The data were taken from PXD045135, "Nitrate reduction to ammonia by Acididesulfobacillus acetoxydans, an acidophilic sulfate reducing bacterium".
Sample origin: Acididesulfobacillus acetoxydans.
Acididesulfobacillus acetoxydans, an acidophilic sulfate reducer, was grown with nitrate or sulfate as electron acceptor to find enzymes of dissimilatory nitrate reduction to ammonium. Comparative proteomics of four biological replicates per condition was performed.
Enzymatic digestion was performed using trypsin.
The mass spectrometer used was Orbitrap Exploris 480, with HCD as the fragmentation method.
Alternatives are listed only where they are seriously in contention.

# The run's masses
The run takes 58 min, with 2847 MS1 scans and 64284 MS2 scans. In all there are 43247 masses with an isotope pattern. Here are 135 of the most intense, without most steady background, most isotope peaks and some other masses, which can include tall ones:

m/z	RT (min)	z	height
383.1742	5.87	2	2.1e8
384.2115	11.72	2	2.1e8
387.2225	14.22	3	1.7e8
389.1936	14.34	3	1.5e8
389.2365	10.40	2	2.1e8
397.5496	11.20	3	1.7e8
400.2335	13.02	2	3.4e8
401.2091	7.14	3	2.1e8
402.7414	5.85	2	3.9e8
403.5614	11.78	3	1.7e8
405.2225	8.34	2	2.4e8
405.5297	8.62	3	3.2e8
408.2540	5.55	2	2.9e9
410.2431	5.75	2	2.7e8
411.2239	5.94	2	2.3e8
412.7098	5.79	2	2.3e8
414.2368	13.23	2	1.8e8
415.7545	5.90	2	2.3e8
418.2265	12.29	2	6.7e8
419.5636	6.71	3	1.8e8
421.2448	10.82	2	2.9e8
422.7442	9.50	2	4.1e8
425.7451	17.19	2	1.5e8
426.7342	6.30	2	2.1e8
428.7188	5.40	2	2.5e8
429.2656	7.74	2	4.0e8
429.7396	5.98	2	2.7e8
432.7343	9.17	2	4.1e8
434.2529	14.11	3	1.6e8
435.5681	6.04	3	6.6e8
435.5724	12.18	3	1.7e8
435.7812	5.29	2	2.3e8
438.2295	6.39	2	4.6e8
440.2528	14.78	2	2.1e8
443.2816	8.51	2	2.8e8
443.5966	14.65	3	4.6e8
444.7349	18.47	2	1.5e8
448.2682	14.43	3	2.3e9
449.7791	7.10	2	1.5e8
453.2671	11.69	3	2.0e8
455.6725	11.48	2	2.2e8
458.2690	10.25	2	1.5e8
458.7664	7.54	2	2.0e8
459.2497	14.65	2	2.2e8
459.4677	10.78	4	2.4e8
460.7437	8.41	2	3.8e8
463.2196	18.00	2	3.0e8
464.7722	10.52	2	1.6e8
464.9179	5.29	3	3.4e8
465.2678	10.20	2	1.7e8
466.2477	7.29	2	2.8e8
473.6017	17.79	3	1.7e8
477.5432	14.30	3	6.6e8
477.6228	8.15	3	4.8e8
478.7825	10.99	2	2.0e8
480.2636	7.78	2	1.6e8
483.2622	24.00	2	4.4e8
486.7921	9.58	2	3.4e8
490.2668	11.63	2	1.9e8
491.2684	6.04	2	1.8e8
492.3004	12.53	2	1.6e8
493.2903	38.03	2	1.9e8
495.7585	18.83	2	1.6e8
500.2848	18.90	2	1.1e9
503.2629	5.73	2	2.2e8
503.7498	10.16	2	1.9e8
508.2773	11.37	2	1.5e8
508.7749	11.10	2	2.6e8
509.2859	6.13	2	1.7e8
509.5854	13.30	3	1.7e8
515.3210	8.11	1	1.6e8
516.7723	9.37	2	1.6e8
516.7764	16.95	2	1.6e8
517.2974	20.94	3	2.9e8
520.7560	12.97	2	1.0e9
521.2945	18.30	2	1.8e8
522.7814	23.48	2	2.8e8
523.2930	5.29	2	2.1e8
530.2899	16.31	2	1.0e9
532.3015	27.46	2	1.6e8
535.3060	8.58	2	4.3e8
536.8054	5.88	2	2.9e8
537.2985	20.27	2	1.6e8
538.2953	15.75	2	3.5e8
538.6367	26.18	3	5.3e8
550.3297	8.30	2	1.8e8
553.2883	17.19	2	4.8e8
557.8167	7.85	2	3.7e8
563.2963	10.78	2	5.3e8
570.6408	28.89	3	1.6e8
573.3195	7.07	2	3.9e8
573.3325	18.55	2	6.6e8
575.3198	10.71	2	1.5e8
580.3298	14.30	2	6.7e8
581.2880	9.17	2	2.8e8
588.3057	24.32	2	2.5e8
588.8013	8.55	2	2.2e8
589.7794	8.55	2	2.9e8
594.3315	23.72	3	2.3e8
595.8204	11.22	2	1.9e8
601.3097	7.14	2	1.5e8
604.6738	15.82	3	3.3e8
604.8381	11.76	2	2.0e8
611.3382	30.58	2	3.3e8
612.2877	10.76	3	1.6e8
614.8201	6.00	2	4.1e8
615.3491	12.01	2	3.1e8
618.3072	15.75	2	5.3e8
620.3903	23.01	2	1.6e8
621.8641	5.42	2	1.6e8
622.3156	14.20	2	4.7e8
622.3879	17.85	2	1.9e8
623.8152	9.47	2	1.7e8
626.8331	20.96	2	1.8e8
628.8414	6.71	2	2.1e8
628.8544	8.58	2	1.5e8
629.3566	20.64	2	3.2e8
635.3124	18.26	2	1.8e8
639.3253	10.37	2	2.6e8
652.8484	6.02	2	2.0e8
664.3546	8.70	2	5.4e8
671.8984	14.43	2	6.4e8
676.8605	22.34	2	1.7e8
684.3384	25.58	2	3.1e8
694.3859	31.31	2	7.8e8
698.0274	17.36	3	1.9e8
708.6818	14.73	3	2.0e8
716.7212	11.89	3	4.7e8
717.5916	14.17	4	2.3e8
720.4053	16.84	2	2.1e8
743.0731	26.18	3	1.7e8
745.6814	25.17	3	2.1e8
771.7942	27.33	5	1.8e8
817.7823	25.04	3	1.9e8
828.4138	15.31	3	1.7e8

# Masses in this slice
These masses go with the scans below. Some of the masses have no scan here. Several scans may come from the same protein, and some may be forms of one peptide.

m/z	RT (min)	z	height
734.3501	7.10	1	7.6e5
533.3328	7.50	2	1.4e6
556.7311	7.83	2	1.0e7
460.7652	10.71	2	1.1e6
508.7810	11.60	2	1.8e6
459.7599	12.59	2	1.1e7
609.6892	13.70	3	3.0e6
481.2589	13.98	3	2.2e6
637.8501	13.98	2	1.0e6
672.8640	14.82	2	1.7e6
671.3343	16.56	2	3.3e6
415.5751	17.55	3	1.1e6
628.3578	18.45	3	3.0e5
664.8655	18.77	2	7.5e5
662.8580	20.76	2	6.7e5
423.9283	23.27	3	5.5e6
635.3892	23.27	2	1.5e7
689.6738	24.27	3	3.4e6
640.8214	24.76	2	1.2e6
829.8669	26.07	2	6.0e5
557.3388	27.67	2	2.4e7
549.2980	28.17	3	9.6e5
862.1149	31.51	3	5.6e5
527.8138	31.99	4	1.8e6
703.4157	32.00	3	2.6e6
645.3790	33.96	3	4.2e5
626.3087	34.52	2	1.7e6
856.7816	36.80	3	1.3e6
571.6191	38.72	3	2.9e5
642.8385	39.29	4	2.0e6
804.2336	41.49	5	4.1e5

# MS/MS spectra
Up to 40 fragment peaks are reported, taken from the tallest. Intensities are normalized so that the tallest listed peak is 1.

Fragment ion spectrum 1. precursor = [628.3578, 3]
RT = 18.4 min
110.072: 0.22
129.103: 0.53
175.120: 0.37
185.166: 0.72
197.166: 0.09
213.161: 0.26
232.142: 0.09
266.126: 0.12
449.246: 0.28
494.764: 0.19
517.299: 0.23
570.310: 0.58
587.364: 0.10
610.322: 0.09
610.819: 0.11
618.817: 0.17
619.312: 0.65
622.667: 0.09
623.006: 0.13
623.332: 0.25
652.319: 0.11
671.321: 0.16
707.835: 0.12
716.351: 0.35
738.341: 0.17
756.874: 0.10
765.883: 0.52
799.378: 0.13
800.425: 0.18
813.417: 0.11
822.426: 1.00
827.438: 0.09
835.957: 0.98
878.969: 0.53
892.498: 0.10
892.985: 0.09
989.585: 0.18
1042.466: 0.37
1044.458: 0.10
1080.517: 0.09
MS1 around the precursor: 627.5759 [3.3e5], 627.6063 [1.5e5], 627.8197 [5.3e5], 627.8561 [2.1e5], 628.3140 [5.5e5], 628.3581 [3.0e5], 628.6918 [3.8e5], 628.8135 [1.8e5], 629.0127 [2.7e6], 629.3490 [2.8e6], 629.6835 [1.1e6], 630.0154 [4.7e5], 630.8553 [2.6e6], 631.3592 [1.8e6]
Marked peaks:
* 175.120 = y1 +R
* 232.142 = y2 +G
* 587.364 = y5 +IKN
* 835.957 = y15++
* 892.498 = y16++ +I
* 213.161 = b2 +VI
* 570.310 = y10-H2O++
* 827.438 = y15-NH3++
* 185.166 = a2
Proposed peptide: VIAATNRNLVEDIKNGR
Reliability: 0.90
Protein: RNA polymerase sigma factor 54 interaction domain protein (DEACI_4130, A0A8S0Y0M9)

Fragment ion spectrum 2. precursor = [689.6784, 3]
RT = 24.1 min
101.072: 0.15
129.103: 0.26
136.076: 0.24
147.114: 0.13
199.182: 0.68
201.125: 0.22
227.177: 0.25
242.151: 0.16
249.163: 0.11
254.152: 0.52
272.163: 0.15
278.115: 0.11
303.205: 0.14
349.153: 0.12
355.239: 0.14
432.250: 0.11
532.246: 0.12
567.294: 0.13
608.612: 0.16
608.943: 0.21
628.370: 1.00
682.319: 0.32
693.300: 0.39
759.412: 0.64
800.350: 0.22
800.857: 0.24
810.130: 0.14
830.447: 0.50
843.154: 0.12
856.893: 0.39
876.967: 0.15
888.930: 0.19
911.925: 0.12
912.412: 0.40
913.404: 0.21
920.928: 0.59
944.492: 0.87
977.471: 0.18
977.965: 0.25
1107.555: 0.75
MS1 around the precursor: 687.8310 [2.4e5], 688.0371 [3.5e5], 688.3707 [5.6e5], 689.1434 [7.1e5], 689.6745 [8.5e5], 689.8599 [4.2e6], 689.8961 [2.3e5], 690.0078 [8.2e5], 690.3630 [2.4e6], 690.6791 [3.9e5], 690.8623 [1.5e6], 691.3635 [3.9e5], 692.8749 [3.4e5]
Marked peaks:
* 567.294 = y5
* 682.319 = y6 +D
* 856.893 = y15++
* 920.928 = y16++ +Q
* 977.471 = y17++ +I
* 227.177 = b2 +II
* 355.239 = b3 +Q
* 888.930 = y16-CH4SO++
* 911.925 = y16-H2O++
* 912.412 = y16-NH3++
* 199.182 = a2
* 101.072 = immonium Q
* 136.076 = immonium Y
* 977.965 = y17++ M+1
Proposed peptide: IIQEARDEGM(+15.99)LIDATYGR
Reliability: 0.90
Protein: Putative regulatory protein DEACI_0134 (DEACI_0134, A0A8S0WQS7)
Probable co-eluting peptide: ASIYNAMPVEGVK [z=2] - y1 147.114, b3 272.163, y3 303.205, y4 432.250, y6 628.370, y7 759.412, y8 830.447, y9 944.492, y10 1107.555

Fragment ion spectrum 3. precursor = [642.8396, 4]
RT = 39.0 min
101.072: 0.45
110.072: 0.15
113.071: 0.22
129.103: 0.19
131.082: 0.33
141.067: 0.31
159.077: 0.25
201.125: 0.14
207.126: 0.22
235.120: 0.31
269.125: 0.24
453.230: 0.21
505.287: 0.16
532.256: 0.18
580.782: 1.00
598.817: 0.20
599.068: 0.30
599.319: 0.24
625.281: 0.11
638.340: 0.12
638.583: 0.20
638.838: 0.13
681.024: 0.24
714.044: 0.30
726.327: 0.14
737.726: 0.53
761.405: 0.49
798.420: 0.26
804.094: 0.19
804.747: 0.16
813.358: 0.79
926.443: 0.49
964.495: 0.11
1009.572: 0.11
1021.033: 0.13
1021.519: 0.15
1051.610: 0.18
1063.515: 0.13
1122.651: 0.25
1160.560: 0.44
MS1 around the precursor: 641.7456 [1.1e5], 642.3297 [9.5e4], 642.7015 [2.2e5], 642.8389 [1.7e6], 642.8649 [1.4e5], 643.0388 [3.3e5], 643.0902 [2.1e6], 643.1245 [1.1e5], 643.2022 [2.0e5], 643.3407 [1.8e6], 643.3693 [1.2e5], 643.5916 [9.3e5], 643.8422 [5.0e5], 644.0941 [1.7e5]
Marked peaks:
* 453.230 = y3 +MFR
* 625.281 = y5 +GD
* 726.327 = y6 +T
* 813.358 = y7 +S
* 926.443 = y8 +I
* 1063.515 = y9 +H
* 532.256 = y9++
* 1160.560 = y10 +P
* 580.782 = y10++
* 964.495 = y16++
* 1021.033 = y17++ +L
* 681.024 = y17+++
* 714.044 = y18+++ +V
* 737.726 = y19+++ +A
* 761.405 = y20+++ +A
* 804.094 = y21+++ +Q
* 159.077 = b2 +GT
* 141.067 = b2-H2O
* 269.125 = b3-H2O
* 131.082 = a2
* 638.340 = precursor-H2O++++
* 638.583 = precursor-NH3++++
* 201.125 = internal-IS
* 207.126 = internal-PH-CO
* 235.120 = internal-PH
* 101.072 = immonium Q
* 110.072 = immonium H
* 638.838 = precursor-NH3++++ M+1
Proposed peptide: GTQAAVLVDRFHIPHISTGDMFR
Reliability: 0.99
Protein: Adenylate kinase (adk, A0A8S0WEI5)

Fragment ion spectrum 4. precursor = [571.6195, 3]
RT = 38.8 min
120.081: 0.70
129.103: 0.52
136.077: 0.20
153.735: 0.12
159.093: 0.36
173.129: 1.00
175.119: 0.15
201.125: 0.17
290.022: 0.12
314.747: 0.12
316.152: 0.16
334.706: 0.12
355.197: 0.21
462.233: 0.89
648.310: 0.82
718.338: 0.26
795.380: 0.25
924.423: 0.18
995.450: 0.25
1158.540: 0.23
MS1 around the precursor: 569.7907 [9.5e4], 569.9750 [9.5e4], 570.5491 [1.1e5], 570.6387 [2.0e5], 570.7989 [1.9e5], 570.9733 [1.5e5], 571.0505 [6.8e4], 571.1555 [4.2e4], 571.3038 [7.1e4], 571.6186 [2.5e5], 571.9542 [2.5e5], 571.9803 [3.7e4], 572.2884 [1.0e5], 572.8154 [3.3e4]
Marked peaks:
* 175.119 = y1 +R
* 462.233 = y4 +GTE
* 648.310 = y5 +W
* 795.380 = y6 +F
* 924.423 = y7 +E
* 995.450 = y8 +A
* 1158.540 = y9 +Y
* 201.125 = b2 +SI
* 355.197 = b4 +PG
* 173.129 = a2
* 120.081 = immonium F
* 136.077 = immonium Y
* 159.093 = immonium W
Proposed peptide: SIPGTVYAEFWGTER
Reliability: 0.99
Protein: Glycerol-3-phosphate dehydrogenase (DEACI_1302, A0A8S0W7E1)

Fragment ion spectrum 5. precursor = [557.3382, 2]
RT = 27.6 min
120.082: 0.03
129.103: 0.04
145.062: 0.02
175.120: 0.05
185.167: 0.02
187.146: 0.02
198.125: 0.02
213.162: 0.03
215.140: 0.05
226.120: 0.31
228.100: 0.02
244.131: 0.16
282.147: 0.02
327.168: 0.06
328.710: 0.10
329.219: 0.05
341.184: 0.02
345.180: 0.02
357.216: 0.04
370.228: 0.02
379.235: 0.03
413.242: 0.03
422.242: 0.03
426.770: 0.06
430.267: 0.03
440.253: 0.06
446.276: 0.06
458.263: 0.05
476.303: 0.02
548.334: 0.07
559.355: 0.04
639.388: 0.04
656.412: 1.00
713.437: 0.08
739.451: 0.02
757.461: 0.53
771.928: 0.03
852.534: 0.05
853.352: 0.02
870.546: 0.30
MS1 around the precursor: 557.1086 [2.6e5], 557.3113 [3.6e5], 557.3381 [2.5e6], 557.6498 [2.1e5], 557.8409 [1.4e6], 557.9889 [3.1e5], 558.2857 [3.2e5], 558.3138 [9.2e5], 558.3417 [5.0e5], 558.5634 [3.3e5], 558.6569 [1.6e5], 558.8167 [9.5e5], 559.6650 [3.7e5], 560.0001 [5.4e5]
Marked peaks:
* 175.120 = y1 +R
* 446.276 = y4 +GTL
* 559.355 = y5 +L
* 656.412 = y6 +P
* 328.710 = y6++
* 757.461 = y7 +T
* 379.235 = y7++
* 870.546 = y8 +L
* 145.062 = b2 +GS
* 244.131 = b3 +V
* 357.216 = b4 +L
* 458.263 = b5 +T
* 639.388 = y6-NH3
* 739.451 = y7-H2O
* 370.228 = y7-H2O++
* 852.534 = y8-H2O
* 426.770 = y8-H2O++
* 476.303 = y9-H2O++
* 226.120 = b3-H2O
* 440.253 = b5-H2O
* 329.219 = a4
* 430.267 = a5
* 548.334 = precursor-H2O++
* 185.167 = internal-VL-CO
* 187.146 = internal-LT-CO
* 213.162 = internal-VL
* 215.140 = internal-LT
Proposed peptide: GSVLTPLGTLR
Reliability: 0.99
Protein: Glycerol-3-phosphate dehydrogenase (DEACI_1302, A0A8S0W7E1)

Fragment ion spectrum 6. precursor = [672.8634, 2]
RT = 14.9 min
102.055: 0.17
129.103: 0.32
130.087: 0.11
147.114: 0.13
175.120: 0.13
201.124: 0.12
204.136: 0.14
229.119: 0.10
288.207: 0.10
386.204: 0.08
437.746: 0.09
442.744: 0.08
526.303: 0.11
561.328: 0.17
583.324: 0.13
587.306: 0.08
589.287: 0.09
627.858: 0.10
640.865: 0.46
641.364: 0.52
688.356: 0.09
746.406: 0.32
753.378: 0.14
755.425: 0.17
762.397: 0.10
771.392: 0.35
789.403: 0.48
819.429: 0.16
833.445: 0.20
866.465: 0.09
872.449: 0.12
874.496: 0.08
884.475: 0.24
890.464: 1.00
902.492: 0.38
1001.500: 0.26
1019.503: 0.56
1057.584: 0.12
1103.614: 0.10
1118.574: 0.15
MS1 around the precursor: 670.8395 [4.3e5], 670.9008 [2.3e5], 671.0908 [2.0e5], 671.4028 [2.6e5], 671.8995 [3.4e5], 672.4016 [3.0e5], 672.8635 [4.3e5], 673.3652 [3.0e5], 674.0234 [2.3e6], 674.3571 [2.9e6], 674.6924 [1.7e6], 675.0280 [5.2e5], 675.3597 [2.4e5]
Marked peaks:
* 147.114 = y1 +K
* 204.136 = y2 +G
* 526.303 = y6
* 583.324 = y7 +G
* 1057.584 = y11
* 819.429 = b7
* 129.103 = y1-H2O
* 130.087 = y1-NH3
* 755.425 = b7-CH4SO
* 640.865 = precursor-CH4SO++
* 641.364 = precursor-CH4SO++ M+1
Proposed peptide: MRTILM(+15.99)GPPGAGK
Reliability: 0.75
Other contenders: M(+15.99)RTILMGPPGAGK, probability 0.15
Protein: Adenylate kinase (adk, A0A8S0WEI5)

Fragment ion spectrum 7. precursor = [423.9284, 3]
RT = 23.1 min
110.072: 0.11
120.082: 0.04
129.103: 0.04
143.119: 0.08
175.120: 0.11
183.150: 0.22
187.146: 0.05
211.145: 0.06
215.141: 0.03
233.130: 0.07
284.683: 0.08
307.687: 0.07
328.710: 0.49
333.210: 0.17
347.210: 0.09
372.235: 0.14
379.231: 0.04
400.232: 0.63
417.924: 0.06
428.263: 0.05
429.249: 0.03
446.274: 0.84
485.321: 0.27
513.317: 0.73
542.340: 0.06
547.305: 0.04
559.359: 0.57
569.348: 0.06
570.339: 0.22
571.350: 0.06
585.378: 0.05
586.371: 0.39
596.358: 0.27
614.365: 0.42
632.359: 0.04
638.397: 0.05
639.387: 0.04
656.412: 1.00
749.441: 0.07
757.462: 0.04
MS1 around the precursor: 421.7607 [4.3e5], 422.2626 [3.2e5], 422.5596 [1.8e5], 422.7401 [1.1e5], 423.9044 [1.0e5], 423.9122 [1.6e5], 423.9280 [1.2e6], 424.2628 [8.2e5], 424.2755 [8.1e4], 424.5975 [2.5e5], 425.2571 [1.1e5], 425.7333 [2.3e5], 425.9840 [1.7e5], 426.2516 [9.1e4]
Compared with scan 5, this peptide measures about 156.10 Da heavier. Recurring here: scan 5's y1, y4, y5, y6, y6++, y7 and y7++. Moved by the same mass: that scan's b3 to 400.232 (b4 here), b4 to 513.317 (b5 here), b5 to 614.365 (b6 here).
Marked peaks:
* 175.120 = y1 +R
* 446.274 = y4 +GTL
* 559.359 = y5 +L
* 656.412 = y6 +P
* 328.710 = y6++
* 757.462 = y7 +T
* 379.231 = y7++
* 400.232 = b4
* 513.317 = b5 +L
* 614.365 = b6 +T
* 307.687 = b6++
* 428.263 = y4-H2O
* 429.249 = y4-NH3
* 638.397 = y6-H2O
* 639.387 = y6-NH3
* 596.358 = b6-H2O
* 347.210 = b7-H2O++
* 372.235 = a4
* 485.321 = a5
* 586.371 = a6
* 417.924 = precursor-H2O+++
* 183.150 = internal-PL-CO
* 187.146 = internal-LT-CO
* 211.145 = internal-PL
* 215.141 = internal-LT
Proposed peptide: RGSVLTPLGTLR
Reliability: 0.99
Protein: Glycerol-3-phosphate dehydrogenase (DEACI_1302, A0A8S0W7E1)

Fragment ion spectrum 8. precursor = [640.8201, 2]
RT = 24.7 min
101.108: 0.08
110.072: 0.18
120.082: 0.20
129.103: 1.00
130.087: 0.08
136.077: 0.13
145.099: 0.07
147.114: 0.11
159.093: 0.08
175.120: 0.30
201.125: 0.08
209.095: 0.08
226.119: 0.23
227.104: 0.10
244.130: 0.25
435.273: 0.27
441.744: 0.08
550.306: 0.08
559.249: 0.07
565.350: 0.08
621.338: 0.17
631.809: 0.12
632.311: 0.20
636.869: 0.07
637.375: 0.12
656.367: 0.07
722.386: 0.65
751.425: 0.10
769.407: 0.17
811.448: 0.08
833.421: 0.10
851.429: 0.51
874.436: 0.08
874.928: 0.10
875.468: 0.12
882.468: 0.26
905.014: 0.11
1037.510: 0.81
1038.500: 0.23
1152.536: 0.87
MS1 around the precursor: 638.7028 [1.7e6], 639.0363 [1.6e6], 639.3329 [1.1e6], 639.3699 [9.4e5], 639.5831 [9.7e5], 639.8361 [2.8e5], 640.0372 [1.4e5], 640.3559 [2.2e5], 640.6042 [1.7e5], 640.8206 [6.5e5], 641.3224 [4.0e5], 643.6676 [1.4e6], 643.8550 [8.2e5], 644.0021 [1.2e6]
Marked peaks:
* 175.120 = y1 +R
* 435.273 = y3 +FI
* 550.306 = y4 +D
* 621.338 = y5 +A
* 722.386 = y6 +T
* 851.429 = y7 +E
* 1037.510 = y8 +W
* 1152.536 = y9 +D
* 244.130 = b2 +KD
* 559.249 = b4 +WE
* 833.421 = y7-H2O
* 226.119 = b2-H2O
* 227.104 = b2-NH3
* 101.108 = a1
* 631.809 = precursor-H2O++
* 632.311 = precursor-NH3++
* 120.082 = immonium F
* 159.093 = immonium W
Proposed peptide: KDWETADFIR
Reliability: 0.99
Protein: Cysteine--tRNA ligase (cysS, A0A8S0WEF5)

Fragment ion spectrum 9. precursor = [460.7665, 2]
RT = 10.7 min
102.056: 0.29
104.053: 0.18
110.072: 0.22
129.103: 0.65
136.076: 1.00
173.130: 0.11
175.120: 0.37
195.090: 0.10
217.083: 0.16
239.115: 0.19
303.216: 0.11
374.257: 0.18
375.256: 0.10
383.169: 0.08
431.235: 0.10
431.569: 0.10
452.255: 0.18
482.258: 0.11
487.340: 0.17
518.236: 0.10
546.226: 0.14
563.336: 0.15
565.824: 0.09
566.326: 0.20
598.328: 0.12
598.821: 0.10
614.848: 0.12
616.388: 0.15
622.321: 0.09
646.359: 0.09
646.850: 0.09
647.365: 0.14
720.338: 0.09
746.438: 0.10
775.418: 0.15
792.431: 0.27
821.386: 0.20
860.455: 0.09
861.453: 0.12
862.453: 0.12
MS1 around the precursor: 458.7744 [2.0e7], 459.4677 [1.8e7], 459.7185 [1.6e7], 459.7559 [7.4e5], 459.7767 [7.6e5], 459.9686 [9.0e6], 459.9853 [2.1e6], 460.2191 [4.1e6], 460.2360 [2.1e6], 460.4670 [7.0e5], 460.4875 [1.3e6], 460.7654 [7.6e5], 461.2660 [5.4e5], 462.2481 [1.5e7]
Marked peaks:
* 622.321 = y5
* 792.431 = y7 +GL
* 129.103 = y1-H2O
* 452.255 = precursor-NH3++
* 102.056 = immonium E
Proposed peptide: KGLFEQAK
Reliability: 0.90
Protein: HTH-type transcriptional regulatory protein TyrR (DEACI_2476, A0A8S0Y3K2)

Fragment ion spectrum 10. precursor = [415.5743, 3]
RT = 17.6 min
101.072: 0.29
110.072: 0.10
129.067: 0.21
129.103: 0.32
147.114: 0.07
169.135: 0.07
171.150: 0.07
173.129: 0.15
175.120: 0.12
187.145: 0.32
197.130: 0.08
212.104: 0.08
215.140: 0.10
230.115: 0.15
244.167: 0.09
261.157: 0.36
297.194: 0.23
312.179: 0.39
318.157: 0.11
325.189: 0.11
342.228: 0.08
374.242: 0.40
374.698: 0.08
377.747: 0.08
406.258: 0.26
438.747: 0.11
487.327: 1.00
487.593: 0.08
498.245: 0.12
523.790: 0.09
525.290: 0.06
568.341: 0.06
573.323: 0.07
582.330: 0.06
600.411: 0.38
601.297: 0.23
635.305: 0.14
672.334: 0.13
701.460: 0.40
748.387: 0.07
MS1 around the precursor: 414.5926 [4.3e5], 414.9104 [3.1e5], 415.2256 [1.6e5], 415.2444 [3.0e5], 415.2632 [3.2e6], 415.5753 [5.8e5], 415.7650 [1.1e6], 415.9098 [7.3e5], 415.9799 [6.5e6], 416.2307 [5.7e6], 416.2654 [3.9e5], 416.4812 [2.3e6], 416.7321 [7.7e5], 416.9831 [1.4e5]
Marked peaks: no assignments
Proposed peptide: unknown
Seems to contain ions of: GATILLGGK [z=2] - b2 129.067, y1 147.114, b3 230.115, y3 261.157, y4 374.242, y5 487.327, y6 600.411, y7 701.460

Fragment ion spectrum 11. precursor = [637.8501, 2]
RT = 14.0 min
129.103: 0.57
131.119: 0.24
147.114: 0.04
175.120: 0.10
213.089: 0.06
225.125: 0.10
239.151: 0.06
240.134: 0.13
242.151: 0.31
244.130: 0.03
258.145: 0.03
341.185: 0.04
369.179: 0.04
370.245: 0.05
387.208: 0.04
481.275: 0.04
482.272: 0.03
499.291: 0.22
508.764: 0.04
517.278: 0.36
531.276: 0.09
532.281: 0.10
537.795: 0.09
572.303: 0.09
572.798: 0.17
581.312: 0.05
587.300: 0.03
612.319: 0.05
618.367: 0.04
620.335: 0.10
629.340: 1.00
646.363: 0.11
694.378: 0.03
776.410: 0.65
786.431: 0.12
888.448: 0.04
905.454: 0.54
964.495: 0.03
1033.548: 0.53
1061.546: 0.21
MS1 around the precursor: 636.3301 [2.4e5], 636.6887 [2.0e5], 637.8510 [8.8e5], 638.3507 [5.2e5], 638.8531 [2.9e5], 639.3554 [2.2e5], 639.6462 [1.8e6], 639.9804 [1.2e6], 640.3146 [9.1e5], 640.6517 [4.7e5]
Marked peaks:
* 175.120 = y1 +R
* 532.281 = y5
* 629.340 = y6 +P
* 776.410 = y7 +F
* 905.454 = y8 +E
* 1033.548 = y9 +K
* 517.278 = y9++
* 581.312 = y10++ +Q
* 242.151 = b2 +LQ
* 370.245 = b3 +K
* 499.291 = b4 +E
* 646.363 = b5 +F
* 612.319 = y6-NH3
* 508.764 = y9-NH3++
* 572.303 = y10-H2O++
* 572.798 = y10-NH3++
* 225.125 = b2-NH3
* 481.275 = b4-H2O
* 618.367 = a5
* 240.134 = internal-KE-H2O
* 258.145 = internal-KE
Proposed peptide: LQKEFPSGNVR
Reliability: 0.99
Protein: Glycerol-3-phosphate dehydrogenase (DEACI_1302, A0A8S0W7E1)

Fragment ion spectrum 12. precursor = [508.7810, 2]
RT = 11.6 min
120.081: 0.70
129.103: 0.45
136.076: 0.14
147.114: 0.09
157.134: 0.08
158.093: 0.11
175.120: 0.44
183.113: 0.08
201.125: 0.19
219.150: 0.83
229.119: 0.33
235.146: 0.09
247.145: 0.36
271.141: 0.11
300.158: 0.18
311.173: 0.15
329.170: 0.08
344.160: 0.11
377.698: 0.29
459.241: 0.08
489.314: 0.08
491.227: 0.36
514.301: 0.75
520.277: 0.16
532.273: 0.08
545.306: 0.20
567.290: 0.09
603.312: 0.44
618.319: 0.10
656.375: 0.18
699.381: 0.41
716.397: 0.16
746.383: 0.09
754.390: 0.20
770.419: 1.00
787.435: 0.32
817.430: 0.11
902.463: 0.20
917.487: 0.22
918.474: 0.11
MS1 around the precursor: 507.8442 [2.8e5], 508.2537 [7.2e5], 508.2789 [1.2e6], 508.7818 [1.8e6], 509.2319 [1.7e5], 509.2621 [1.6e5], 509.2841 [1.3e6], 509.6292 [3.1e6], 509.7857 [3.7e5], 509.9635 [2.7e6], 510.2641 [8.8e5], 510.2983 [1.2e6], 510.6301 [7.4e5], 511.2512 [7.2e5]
Marked peaks:
* 147.114 = y1 +K
* 514.301 = y5
* 699.381 = y7 +GQ
* 770.419 = y8 +A
* 917.487 = y9 +F
* 247.145 = b2 +VF
* 129.103 = y1-H2O
* 219.150 = a2
* 271.141 = internal-NVG
* 311.173 = internal-PNV
* 120.081 = immonium F
Proposed peptide: VFAGQPNVGK
Reliability: 0.99
Protein: Type III restriction enzyme, res subunit (DEACI_1511, A0A8S0W2P7)
Probable co-eluting peptide: LDALAQEGAK [z=2] - b2 229.119, b3 300.158, y5 532.273, y6 603.312, y7 716.397, y8 787.435, y9 902.463

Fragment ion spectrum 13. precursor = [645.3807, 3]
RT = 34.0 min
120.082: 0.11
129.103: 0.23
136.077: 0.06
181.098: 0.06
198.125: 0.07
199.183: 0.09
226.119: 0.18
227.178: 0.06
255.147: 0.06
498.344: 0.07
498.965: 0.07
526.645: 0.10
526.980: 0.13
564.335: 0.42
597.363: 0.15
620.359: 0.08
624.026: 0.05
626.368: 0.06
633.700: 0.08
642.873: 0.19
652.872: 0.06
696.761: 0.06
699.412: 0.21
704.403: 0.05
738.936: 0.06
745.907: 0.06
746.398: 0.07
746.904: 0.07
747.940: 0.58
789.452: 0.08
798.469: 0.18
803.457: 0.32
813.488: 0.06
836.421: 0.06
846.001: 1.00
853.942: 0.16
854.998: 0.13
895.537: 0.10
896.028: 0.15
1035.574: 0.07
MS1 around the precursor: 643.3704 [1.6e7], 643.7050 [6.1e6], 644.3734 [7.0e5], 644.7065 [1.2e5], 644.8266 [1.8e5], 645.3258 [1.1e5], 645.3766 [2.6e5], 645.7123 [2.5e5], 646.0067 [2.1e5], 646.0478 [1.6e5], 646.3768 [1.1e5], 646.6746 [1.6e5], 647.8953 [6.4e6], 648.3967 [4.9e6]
Marked peaks: no assignments
Proposed peptide: no confident match

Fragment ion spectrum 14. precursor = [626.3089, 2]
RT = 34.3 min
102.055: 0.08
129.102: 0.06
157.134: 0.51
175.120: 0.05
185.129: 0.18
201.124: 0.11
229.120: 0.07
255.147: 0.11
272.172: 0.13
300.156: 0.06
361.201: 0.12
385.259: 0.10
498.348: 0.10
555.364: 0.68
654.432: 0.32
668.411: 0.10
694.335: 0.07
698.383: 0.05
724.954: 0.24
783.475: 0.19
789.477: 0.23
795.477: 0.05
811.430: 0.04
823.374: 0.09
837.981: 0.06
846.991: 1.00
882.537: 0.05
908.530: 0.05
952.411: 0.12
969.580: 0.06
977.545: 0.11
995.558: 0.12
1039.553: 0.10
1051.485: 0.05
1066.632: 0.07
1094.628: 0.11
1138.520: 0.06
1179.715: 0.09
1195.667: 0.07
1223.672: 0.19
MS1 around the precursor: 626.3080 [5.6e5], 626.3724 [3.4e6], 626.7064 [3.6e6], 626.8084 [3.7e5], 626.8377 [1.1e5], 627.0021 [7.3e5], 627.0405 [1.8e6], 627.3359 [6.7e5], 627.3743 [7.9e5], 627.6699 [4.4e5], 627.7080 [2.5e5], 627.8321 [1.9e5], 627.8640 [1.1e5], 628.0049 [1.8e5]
Marked peaks:
* 175.120 = y1 +R
* 361.201 = y2 +W
* 694.335 = y5 +FAD
* 823.374 = y6 +E
* 952.411 = y7 +E
* 1051.485 = y8 +V
* 1138.520 = y9 +S
* 201.124 = b2 +LS
* 102.055 = immonium E
Proposed peptide: LSVEEFADWR
Reliability: 0.90
Protein: Glycerol-3-phosphate dehydrogenase (DEACI_1302, A0A8S0W7E1)

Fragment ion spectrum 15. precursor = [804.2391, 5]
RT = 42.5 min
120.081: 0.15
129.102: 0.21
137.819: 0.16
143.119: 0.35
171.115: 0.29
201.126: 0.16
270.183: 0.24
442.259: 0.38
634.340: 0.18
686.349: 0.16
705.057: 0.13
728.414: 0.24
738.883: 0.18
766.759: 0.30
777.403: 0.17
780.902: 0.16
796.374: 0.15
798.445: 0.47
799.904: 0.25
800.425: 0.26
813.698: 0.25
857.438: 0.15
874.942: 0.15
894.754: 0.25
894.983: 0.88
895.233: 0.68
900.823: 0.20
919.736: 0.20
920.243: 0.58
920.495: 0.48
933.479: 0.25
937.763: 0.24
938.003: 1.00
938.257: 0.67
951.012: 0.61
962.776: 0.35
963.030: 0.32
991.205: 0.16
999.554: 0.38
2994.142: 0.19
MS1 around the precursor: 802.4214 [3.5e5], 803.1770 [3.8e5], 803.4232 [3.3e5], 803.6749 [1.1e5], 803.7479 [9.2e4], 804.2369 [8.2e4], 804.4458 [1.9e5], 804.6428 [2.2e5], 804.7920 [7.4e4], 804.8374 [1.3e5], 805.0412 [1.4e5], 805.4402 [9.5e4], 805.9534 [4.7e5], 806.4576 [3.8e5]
Marked peaks:
* 634.340 = y5
* 933.479 = y8 +LGE
* 951.012 = y17++
* 171.115 = b2 +GL
* 270.183 = b3 +V
* 442.259 = b5 +AT
* 143.119 = a2
* 120.081 = immonium F
Proposed peptide: GLVATPDDVRETVFGLPLHVPPLRGGKDFLGEQPYAR
Reliability: 0.60
Protein: Glycerol-3-phosphate dehydrogenase (DEACI_1302, A0A8S0W7E1), if the peptide is right

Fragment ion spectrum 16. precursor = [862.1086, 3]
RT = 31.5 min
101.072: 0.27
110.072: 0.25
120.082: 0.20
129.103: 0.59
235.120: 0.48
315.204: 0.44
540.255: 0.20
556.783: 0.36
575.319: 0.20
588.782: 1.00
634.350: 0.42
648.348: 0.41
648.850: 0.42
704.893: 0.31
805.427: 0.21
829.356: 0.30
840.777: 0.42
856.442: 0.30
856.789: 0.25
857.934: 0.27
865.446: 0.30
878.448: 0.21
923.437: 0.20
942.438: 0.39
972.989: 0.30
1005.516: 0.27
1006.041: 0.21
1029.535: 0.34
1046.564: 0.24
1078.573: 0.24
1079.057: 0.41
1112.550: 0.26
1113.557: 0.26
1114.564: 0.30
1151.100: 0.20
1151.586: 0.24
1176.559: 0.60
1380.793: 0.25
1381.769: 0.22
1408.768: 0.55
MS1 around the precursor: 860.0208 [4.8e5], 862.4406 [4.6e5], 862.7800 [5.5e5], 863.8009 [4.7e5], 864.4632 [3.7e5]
Relative to scan 3, the neutral mass is about 15.97 Da heavier. Moved by the same mass, divided by the ion's charge: that scan's y8 to 942.438, y9++ to 540.255, y10 to 1176.559, y10++ to 588.782.
Marked peaks:
* 235.120 = y3++ +M(+15.99)FR
* 829.356 = y7
* 942.438 = y8 +I
* 540.255 = y9++ +H
* 1176.559 = y10 +P
* 588.782 = y10++
* 865.446 = y14++
* 1078.573 = y18++
* 648.348 = b12++
* 1408.768 = b13 +I
* 704.893 = b13++
* 878.448 = y8-CH4SO
* 1112.550 = y10-CH4SO
* 556.783 = y10-CH4SO++
* 1046.564 = y18-CH4SO++
* 1380.793 = a13
* 840.777 = precursor-CH4SO+++
* 856.442 = precursor-NH3+++
* 101.072 = immonium Q
* 110.072 = immonium H
* 120.082 = immonium F
* 648.850 = b12++ M+1
* 1113.557 = y10-CH4SO M+1
* 1114.564 = y10-CH4SO M+2
Proposed peptide: GTQAAVLVDRFHIPHISTGDM(+15.99)FR
Reliability: 0.90
Protein: Adenylate kinase (adk, A0A8S0WEI5)

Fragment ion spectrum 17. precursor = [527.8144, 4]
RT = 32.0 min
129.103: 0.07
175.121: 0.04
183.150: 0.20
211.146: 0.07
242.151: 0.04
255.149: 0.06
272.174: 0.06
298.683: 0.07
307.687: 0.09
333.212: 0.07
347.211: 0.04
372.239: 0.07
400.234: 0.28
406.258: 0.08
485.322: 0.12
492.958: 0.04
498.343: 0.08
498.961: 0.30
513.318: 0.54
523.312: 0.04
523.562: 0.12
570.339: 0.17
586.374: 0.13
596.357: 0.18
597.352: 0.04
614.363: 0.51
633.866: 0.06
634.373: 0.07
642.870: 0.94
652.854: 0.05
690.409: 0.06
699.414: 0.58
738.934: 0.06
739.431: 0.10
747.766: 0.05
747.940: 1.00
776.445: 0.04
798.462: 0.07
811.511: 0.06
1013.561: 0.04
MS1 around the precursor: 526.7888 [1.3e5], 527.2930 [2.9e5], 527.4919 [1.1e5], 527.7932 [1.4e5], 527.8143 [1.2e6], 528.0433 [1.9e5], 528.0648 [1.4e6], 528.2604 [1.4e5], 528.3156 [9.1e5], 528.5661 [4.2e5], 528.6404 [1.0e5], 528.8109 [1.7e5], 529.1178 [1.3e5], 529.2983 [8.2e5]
Relative to scan 7, this peptide measures about 838.47 Da heavier. Shared peaks include that scan's b4, b5, b6, b6++ and y1. Shifted by that mass, divided by the ion's charge: scan 7's y6++ to 747.940 (y13++ here), y7++ to 798.462 (y14++ here).
Marked peaks:
* 175.121 = y1 +R
* 272.174 = y2 +P
* 498.343 = y4 +LL
* 642.870 = y11++
* 699.414 = y12++ +L
* 747.940 = y13++ +P
* 498.961 = y13+++
* 798.462 = y14++ +T
* 570.339 = y15+++ +L
* 400.234 = b4
* 513.318 = b5 +L
* 614.363 = b6 +T
* 307.687 = b6++
* 255.149 = y2-NH3
* 633.866 = y11-H2O++
* 690.409 = y12-H2O++
* 738.934 = y13-H2O++
* 739.431 = y13-NH3++
* 596.357 = b6-H2O
* 298.683 = b6-H2O++
* 347.211 = b7-H2O++
* 372.239 = a4
* 485.322 = a5
* 586.374 = a6
* 523.312 = precursor-H2O++++
* 523.562 = precursor-NH3++++
* 183.150 = internal-PL-CO
* 211.146 = internal-PL
* 634.373 = y11-H2O++ M+1
Proposed peptide: RGSVLTPLGTLRETELLPR
Reliability: 0.99
Protein: Glycerol-3-phosphate dehydrogenase (DEACI_1302, A0A8S0W7E1)

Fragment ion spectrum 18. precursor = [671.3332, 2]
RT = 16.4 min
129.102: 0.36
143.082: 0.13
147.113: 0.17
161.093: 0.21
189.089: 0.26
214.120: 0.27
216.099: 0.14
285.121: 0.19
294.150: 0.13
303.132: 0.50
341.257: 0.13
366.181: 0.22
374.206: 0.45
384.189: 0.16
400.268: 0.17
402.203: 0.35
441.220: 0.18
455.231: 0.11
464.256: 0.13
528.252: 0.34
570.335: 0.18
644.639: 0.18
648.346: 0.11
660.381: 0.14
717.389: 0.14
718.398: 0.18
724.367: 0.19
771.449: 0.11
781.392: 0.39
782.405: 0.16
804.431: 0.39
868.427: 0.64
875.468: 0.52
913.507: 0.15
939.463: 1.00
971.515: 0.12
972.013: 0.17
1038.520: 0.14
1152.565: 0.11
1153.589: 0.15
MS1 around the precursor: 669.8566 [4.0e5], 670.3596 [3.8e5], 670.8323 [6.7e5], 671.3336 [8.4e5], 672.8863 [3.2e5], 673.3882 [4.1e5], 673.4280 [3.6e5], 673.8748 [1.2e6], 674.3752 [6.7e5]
Marked peaks: no assignments
Proposed peptide: no peptide assigned
Seems to contain ions of: STGGVASGPVSFM(+15.99)K [z=2] - y1 147.113, b2 189.089, y2 294.150, b4 303.132, y3 441.220, y4 528.252, y6 724.367, y7 781.392, y8 868.427, y9 939.463, y12 1152.565

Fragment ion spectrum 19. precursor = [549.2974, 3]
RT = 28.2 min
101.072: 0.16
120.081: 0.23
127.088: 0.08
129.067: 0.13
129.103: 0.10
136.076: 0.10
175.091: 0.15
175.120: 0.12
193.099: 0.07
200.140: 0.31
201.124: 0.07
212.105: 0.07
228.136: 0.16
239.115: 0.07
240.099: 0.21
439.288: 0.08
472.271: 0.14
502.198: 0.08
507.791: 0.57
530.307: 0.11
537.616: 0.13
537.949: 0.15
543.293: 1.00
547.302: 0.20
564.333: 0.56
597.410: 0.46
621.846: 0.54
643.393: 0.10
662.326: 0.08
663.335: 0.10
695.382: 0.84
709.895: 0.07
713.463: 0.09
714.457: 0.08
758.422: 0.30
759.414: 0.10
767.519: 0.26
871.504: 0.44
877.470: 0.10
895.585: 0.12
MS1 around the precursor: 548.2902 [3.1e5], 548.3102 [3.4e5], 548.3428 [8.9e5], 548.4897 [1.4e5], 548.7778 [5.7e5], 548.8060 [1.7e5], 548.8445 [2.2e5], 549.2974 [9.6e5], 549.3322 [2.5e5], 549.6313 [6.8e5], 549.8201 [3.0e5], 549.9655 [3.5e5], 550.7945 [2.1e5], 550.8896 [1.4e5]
Marked peaks:
* 175.120 = y1 +R
* 472.271 = y7++
* 507.791 = y8++ +A
* 564.333 = y9++ +I
* 621.846 = y10++ +D
* 695.382 = y11++ +F
* 759.414 = y12++ +Q
* 239.115 = b2-H2O
* 240.099 = b2-NH3
* 502.198 = b4-NH3
* 101.072 = a1
* 543.293 = precursor-H2O+++
* 120.081 = immonium F
Proposed peptide: QQFDIALEELRQR
Reliability: 0.99
Protein: Phosphate-specific transport system accessory protein PhoU (DEACI_2456, A0A8S0XXJ1)
Probable co-eluting peptide: NIIDLGLNAR [z=2] - b2 228.136, y5 530.307, y6 643.393, y7 758.422, y8 871.504

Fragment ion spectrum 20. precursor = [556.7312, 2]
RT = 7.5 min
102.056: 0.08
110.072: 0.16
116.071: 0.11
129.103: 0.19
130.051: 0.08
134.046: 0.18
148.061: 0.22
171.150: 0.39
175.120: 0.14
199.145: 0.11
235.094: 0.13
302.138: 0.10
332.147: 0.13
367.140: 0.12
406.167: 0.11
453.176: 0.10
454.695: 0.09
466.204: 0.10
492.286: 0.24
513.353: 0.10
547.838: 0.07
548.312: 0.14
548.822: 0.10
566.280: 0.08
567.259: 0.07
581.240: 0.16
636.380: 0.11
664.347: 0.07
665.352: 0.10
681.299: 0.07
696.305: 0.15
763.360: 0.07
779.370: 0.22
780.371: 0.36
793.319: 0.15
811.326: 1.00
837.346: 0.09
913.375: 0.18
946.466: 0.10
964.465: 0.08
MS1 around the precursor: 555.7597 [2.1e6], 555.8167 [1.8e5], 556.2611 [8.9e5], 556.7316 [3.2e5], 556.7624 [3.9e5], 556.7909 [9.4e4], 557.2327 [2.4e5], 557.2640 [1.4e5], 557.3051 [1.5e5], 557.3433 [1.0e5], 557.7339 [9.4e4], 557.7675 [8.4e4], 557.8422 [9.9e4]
Marked peaks:
* 134.046 = y1 +D
* 302.138 = y3 +PA
* 567.259 = b6
* 696.305 = b7 +E
* 811.326 = b8 +D
* 406.167 = b8++
* 454.695 = b9++ +P
* 793.319 = b8-H2O
* 453.176 = internal-HAED
* 102.056 = immonium E
* 110.072 = immonium H
Proposed peptide: DSGVHAEDPAD
Reliability: 0.99
Protein: Putative regulatory protein DEACI_0134 (DEACI_0134, A0A8S0WQS7)

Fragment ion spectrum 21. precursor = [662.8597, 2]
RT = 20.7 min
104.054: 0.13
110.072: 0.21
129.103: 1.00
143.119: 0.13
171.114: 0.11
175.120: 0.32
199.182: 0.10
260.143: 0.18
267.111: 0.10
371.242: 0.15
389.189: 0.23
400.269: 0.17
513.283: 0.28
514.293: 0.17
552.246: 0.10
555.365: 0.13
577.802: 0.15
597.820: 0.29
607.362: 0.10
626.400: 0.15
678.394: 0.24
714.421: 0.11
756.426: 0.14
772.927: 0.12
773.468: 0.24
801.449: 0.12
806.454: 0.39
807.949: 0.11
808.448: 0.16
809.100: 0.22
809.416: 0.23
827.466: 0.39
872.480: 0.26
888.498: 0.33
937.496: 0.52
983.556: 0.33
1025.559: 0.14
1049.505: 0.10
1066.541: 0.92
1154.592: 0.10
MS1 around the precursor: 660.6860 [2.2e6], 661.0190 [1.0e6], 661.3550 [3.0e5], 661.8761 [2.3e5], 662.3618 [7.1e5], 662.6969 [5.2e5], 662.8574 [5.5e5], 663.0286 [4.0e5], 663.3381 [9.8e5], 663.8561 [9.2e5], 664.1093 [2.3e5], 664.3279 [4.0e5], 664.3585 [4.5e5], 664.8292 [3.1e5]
Marked peaks:
* 175.120 = y1 +R
* 371.242 = y3 +PV
* 555.365 = y5 +AL
* 626.400 = y6 +A
* 773.468 = y7 +F
* 888.498 = y8 +D
* 1025.559 = y9 +H
* 513.283 = y9++
* 1154.592 = y10 +E
* 577.802 = y10++
* 171.114 = b2 +AV
* 552.246 = b5 +EHD
* 143.119 = a2
* 110.072 = immonium H
Proposed peptide: AVEHDFAALPVR
Reliability: 0.99
Protein: Acyl-ACP thioesterase (DEACI_1555, A0A8S0WG58)
Probable co-eluting peptide: MKEMQAYIGVR [z=2] - b2 260.143, b3 389.189, y5 607.362, y6 678.394, y7 806.454, y8 937.496, y9 1066.541

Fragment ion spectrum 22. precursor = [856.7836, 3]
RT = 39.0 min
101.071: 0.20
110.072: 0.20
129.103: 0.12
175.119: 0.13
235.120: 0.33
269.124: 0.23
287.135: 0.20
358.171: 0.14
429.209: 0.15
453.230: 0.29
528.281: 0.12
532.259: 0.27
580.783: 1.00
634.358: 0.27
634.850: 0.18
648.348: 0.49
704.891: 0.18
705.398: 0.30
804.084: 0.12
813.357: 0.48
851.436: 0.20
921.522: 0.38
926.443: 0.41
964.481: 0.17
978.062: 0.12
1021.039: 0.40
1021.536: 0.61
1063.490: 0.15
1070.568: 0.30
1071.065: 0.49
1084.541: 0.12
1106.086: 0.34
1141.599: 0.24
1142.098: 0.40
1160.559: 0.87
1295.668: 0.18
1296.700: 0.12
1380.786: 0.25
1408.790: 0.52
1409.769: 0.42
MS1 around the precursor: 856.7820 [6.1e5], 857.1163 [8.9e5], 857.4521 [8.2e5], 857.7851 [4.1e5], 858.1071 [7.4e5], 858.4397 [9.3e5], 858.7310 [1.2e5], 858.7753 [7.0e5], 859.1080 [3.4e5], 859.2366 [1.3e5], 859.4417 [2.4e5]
Same neutral mass as scan 3, in a different charge state and at about the same time. Shared peaks include that scan's y7, y8, y9++, y10, y10++, y16++, y17++ and y21+++.
Marked peaks:
* 175.119 = y1 +R
* 453.230 = y3 +MF
* 813.357 = y7
* 926.443 = y8 +I
* 1063.490 = y9 +H
* 532.259 = y9++
* 1160.559 = y10 +P
* 580.783 = y10++
* 964.481 = y16++
* 1021.039 = y17++ +L
* 1070.568 = y18++ +V
* 1106.086 = y19++ +A
* 1141.599 = y20++ +A
* 804.084 = y21+++ +Q
* 287.135 = b3 +GTQ
* 358.171 = b4 +A
* 429.209 = b5 +A
* 528.281 = b6 +V
* 1295.668 = b12
* 648.348 = b12++
* 1408.790 = b13 +I
* 704.891 = b13++
* 269.124 = b3-H2O
* 1380.786 = a13
* 235.120 = internal-PH
* 101.071 = immonium Q
* 110.072 = immonium H
* 705.398 = b13++ M+1
* 1021.536 = y17++ M+1
* 1071.065 = y18++ M+1
* 1142.098 = y20++ M+1
Proposed peptide: GTQAAVLVDRFHIPHISTGDMFR
Reliability: 0.99
Protein: Adenylate kinase (adk, A0A8S0WEI5)

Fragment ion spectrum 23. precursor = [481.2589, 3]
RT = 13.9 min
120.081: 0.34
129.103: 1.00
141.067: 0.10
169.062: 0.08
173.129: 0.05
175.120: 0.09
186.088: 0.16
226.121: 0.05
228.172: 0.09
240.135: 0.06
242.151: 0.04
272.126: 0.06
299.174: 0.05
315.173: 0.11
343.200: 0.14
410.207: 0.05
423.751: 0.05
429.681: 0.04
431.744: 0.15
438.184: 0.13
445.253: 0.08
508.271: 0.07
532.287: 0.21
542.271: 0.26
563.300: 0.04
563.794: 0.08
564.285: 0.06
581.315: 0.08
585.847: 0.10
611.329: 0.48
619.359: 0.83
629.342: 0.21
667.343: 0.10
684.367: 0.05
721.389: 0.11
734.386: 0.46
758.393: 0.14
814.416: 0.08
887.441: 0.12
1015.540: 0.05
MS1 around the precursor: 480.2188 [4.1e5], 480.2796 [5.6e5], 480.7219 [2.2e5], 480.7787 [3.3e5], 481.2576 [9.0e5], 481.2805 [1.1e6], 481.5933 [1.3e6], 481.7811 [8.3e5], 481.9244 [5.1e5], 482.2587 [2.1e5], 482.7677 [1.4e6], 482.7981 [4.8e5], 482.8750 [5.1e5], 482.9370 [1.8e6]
Marked peaks: no assignments
Proposed peptide: unidentified

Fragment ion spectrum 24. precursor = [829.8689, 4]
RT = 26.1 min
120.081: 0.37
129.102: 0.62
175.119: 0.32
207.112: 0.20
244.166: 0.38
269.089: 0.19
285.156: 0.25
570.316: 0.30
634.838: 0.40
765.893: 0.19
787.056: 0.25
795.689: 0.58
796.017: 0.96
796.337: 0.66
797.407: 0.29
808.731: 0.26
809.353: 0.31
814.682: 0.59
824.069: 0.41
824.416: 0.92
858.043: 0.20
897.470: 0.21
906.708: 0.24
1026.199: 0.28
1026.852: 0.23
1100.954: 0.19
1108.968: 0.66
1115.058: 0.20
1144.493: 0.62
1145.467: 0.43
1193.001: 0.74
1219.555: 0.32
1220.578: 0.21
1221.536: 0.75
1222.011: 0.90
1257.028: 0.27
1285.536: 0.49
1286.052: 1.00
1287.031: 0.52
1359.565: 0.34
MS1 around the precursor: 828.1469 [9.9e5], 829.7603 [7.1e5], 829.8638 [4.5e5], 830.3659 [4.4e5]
Marked peaks: no assignments
Proposed peptide: no peptide assigned

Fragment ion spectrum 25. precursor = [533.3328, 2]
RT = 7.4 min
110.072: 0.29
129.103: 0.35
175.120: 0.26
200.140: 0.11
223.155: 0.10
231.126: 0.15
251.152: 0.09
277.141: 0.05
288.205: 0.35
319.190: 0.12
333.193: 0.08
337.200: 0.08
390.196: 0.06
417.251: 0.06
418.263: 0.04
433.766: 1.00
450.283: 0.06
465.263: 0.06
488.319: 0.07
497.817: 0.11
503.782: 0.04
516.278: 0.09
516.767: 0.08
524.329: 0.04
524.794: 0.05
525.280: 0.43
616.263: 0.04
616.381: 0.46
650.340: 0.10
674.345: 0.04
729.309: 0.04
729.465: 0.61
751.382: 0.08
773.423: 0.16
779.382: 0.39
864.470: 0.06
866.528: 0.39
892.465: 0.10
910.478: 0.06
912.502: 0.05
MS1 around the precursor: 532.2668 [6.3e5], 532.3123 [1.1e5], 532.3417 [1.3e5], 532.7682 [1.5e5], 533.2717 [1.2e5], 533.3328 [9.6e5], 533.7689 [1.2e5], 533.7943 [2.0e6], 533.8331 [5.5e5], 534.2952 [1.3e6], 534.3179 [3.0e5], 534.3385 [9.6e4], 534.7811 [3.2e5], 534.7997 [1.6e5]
Marked peaks:
* 175.120 = y1 +R
* 288.205 = y2 +I
* 488.319 = y4 +TV
* 616.381 = y5 +Q
* 729.465 = y6 +I
* 866.528 = y7 +H
* 433.766 = y7++
* 497.817 = y8++ +K
* 200.140 = b2 +AK
* 337.200 = b3 +H
* 450.283 = b4 +I
* 319.190 = b3-H2O
* 524.329 = precursor-H2O++
* 223.155 = internal-HI-CO
* 251.152 = internal-HI
* 110.072 = immonium H
Proposed peptide: AKHIQTVIR
Reliability: 0.99
Protein: Six-cysteine peptide SCIFF (DEACI_0404, A0A8S0XUV4)
Probable co-eluting peptide: HRVQEELR [z=2] - y3 417.251, b5 650.340, y6 773.423, b6 779.382, b7 892.465

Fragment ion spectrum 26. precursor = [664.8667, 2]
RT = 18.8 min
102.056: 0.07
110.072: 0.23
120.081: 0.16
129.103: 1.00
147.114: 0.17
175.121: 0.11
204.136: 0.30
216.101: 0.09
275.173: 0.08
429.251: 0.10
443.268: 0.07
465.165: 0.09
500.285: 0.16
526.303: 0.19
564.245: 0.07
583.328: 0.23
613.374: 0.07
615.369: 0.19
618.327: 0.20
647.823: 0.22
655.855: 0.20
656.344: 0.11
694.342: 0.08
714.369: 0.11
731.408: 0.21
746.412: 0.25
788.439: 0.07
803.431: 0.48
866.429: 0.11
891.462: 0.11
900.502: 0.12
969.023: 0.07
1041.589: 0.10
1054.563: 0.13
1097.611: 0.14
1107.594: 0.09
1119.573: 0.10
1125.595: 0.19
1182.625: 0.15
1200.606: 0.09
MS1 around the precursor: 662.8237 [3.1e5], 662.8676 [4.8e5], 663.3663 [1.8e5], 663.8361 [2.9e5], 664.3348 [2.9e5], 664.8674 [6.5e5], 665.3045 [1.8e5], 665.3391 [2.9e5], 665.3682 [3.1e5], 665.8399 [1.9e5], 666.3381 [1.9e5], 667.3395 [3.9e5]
Marked peaks:
* 147.114 = y1 +K
* 204.136 = y2 +G
* 275.173 = y3 +A
* 429.251 = y5 +PG
* 526.303 = y6 +P
* 583.328 = y7 +G
* 714.369 = y8 +M
* 1041.589 = y11 +TIL
* 615.369 = b5
* 746.412 = b6 +M
* 803.431 = b7 +G
* 900.502 = b8 +P
* 1054.563 = b10 +PG
* 1125.595 = b11 +A
* 1182.625 = b12 +G
* 129.103 = y1-H2O
* 1107.594 = b11-H2O
* 1097.611 = a11
* 655.855 = precursor-H2O++
* 656.344 = precursor-NH3++
Proposed peptide: MRTILMGPPGAGK
Reliability: 0.99
Protein: Adenylate kinase (adk, A0A8S0WEI5)

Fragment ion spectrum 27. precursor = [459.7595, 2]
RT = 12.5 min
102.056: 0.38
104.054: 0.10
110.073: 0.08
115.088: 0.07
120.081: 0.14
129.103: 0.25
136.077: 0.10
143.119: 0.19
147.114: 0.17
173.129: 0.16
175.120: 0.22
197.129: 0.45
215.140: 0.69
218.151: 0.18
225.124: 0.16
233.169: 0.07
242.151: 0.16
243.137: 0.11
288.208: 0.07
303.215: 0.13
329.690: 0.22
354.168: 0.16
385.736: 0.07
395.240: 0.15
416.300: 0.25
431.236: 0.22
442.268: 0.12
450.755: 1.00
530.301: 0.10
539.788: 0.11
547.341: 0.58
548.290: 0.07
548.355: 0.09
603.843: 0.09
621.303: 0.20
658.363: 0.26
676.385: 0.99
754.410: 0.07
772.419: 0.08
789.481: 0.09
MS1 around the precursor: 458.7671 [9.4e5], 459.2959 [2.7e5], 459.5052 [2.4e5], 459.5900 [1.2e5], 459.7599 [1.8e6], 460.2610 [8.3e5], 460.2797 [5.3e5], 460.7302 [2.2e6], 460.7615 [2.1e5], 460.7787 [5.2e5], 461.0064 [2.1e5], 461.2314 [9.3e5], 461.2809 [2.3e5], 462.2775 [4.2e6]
Marked peaks:
* 147.114 = y1 +K
* 303.215 = y2 +R
* 416.300 = y3 +L
* 547.341 = y4 +M
* 676.385 = y5 +E
* 789.481 = y6 +L
* 395.240 = y6++
* 243.137 = b2 +EL
* 772.419 = b6
* 129.103 = y1-H2O
* 658.363 = y5-H2O
* 329.690 = y5-H2O++
* 225.124 = b2-H2O
* 354.168 = b3-H2O
* 754.410 = b6-H2O
* 102.056 = a1
* 215.140 = a2
* 450.755 = precursor-H2O++
* 104.054 = immonium M
Proposed peptide: ELEMLRK
Reliability: 0.90
Protein: Pyruvate, phosphate dikinase (DEACI_1288, A0A8S0X7P4)

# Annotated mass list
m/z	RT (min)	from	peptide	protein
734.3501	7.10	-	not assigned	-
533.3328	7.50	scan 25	AKHIQTVIR	Six-cysteine peptide SCIFF (A0A8S0XUV4)
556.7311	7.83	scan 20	DSGVHAEDPAD	Putative regulatory protein DEACI_0134 (A0A8S0WQS7)
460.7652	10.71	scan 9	KGLFEQAK	HTH-type transcriptional regulatory protein TyrR (A0A8S0Y3K2)
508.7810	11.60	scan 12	VFAGQPNVGK	Type III restriction enzyme, res subunit (A0A8S0W2P7)
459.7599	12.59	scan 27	ELEMLRK	Pyruvate, phosphate dikinase (A0A8S0X7P4)
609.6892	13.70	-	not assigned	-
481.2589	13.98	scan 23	not assigned	-
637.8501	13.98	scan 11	LQKEFPSGNVR	Glycerol-3-phosphate dehydrogenase (A0A8S0W7E1)
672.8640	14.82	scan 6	MRTILM(+15.99)GPPGAGK (site uncertain)	adk
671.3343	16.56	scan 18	not assigned	-
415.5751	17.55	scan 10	not assigned	-
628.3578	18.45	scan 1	VIAATNRNLVEDIKNGR	RNA polymerase sigma factor 54 interaction domain protein (A0A8S0Y0M9)
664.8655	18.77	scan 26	MRTILMGPPGAGK	adk
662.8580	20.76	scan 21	AVEHDFAALPVR	Acyl-ACP thioesterase (A0A8S0WG58)
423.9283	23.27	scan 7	RGSVLTPLGTLR	Glycerol-3-phosphate dehydrogenase (A0A8S0W7E1)
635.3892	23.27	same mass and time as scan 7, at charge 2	RGSVLTPLGTLR	Glycerol-3-phosphate dehydrogenase (A0A8S0W7E1)
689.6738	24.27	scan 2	IIQEARDEGM(+15.99)LIDATYGR	Putative regulatory protein DEACI_0134 (A0A8S0WQS7)
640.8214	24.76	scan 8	KDWETADFIR	cysS
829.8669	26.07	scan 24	not assigned	-
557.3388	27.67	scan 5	GSVLTPLGTLR	Glycerol-3-phosphate dehydrogenase (A0A8S0W7E1)
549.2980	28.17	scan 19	QQFDIALEELRQR	Phosphate-specific transport system accessory protein PhoU (A0A8S0XXJ1)
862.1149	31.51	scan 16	GTQAAVLVDRFHIPHISTGDM(+15.99)FR	adk
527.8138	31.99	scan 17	RGSVLTPLGTLRETELLPR	Glycerol-3-phosphate dehydrogenase (A0A8S0W7E1)
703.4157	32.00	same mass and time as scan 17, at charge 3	RGSVLTPLGTLRETELLPR	Glycerol-3-phosphate dehydrogenase (A0A8S0W7E1)
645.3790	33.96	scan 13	not assigned	-
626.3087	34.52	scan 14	LSVEEFADWR	Glycerol-3-phosphate dehydrogenase (A0A8S0W7E1)
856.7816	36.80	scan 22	GTQAAVLVDRFHIPHISTGDMFR	adk
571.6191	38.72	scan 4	SIPGTVYAEFWGTER	Glycerol-3-phosphate dehydrogenase (A0A8S0W7E1)
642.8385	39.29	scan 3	GTQAAVLVDRFHIPHISTGDMFR	adk
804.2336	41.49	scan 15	GLVATPDDVRETVFGLPLHVPPLRGGKDFLGEQPYAR (uncertain)	Glycerol-3-phosphate dehydrogenase (A0A8S0W7E1), if the peptide is right

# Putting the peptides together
- Scans 2 and 20: 2 peptides of Putative regulatory protein DEACI_0134 (DEACI_0134, A0A8S0WQS7). These scans cover residues 33-50 and 81-91 of its 91 residues.
- Scans 3, 6, 16, 22 and 26: 2 peptides of Adenylate kinase (adk, A0A8S0WEI5). These scans cover residues 1-36 of its 216 residues.
- Scans 4, 5, 7, 11, 14 and 17: 6 peptides of Glycerol-3-phosphate dehydrogenase (DEACI_1302, A0A8S0W7E1). These scans cover residues 88-106, 139-149, 153-162 and 167-181 of its 395 residues. Scan 15 may belong here too.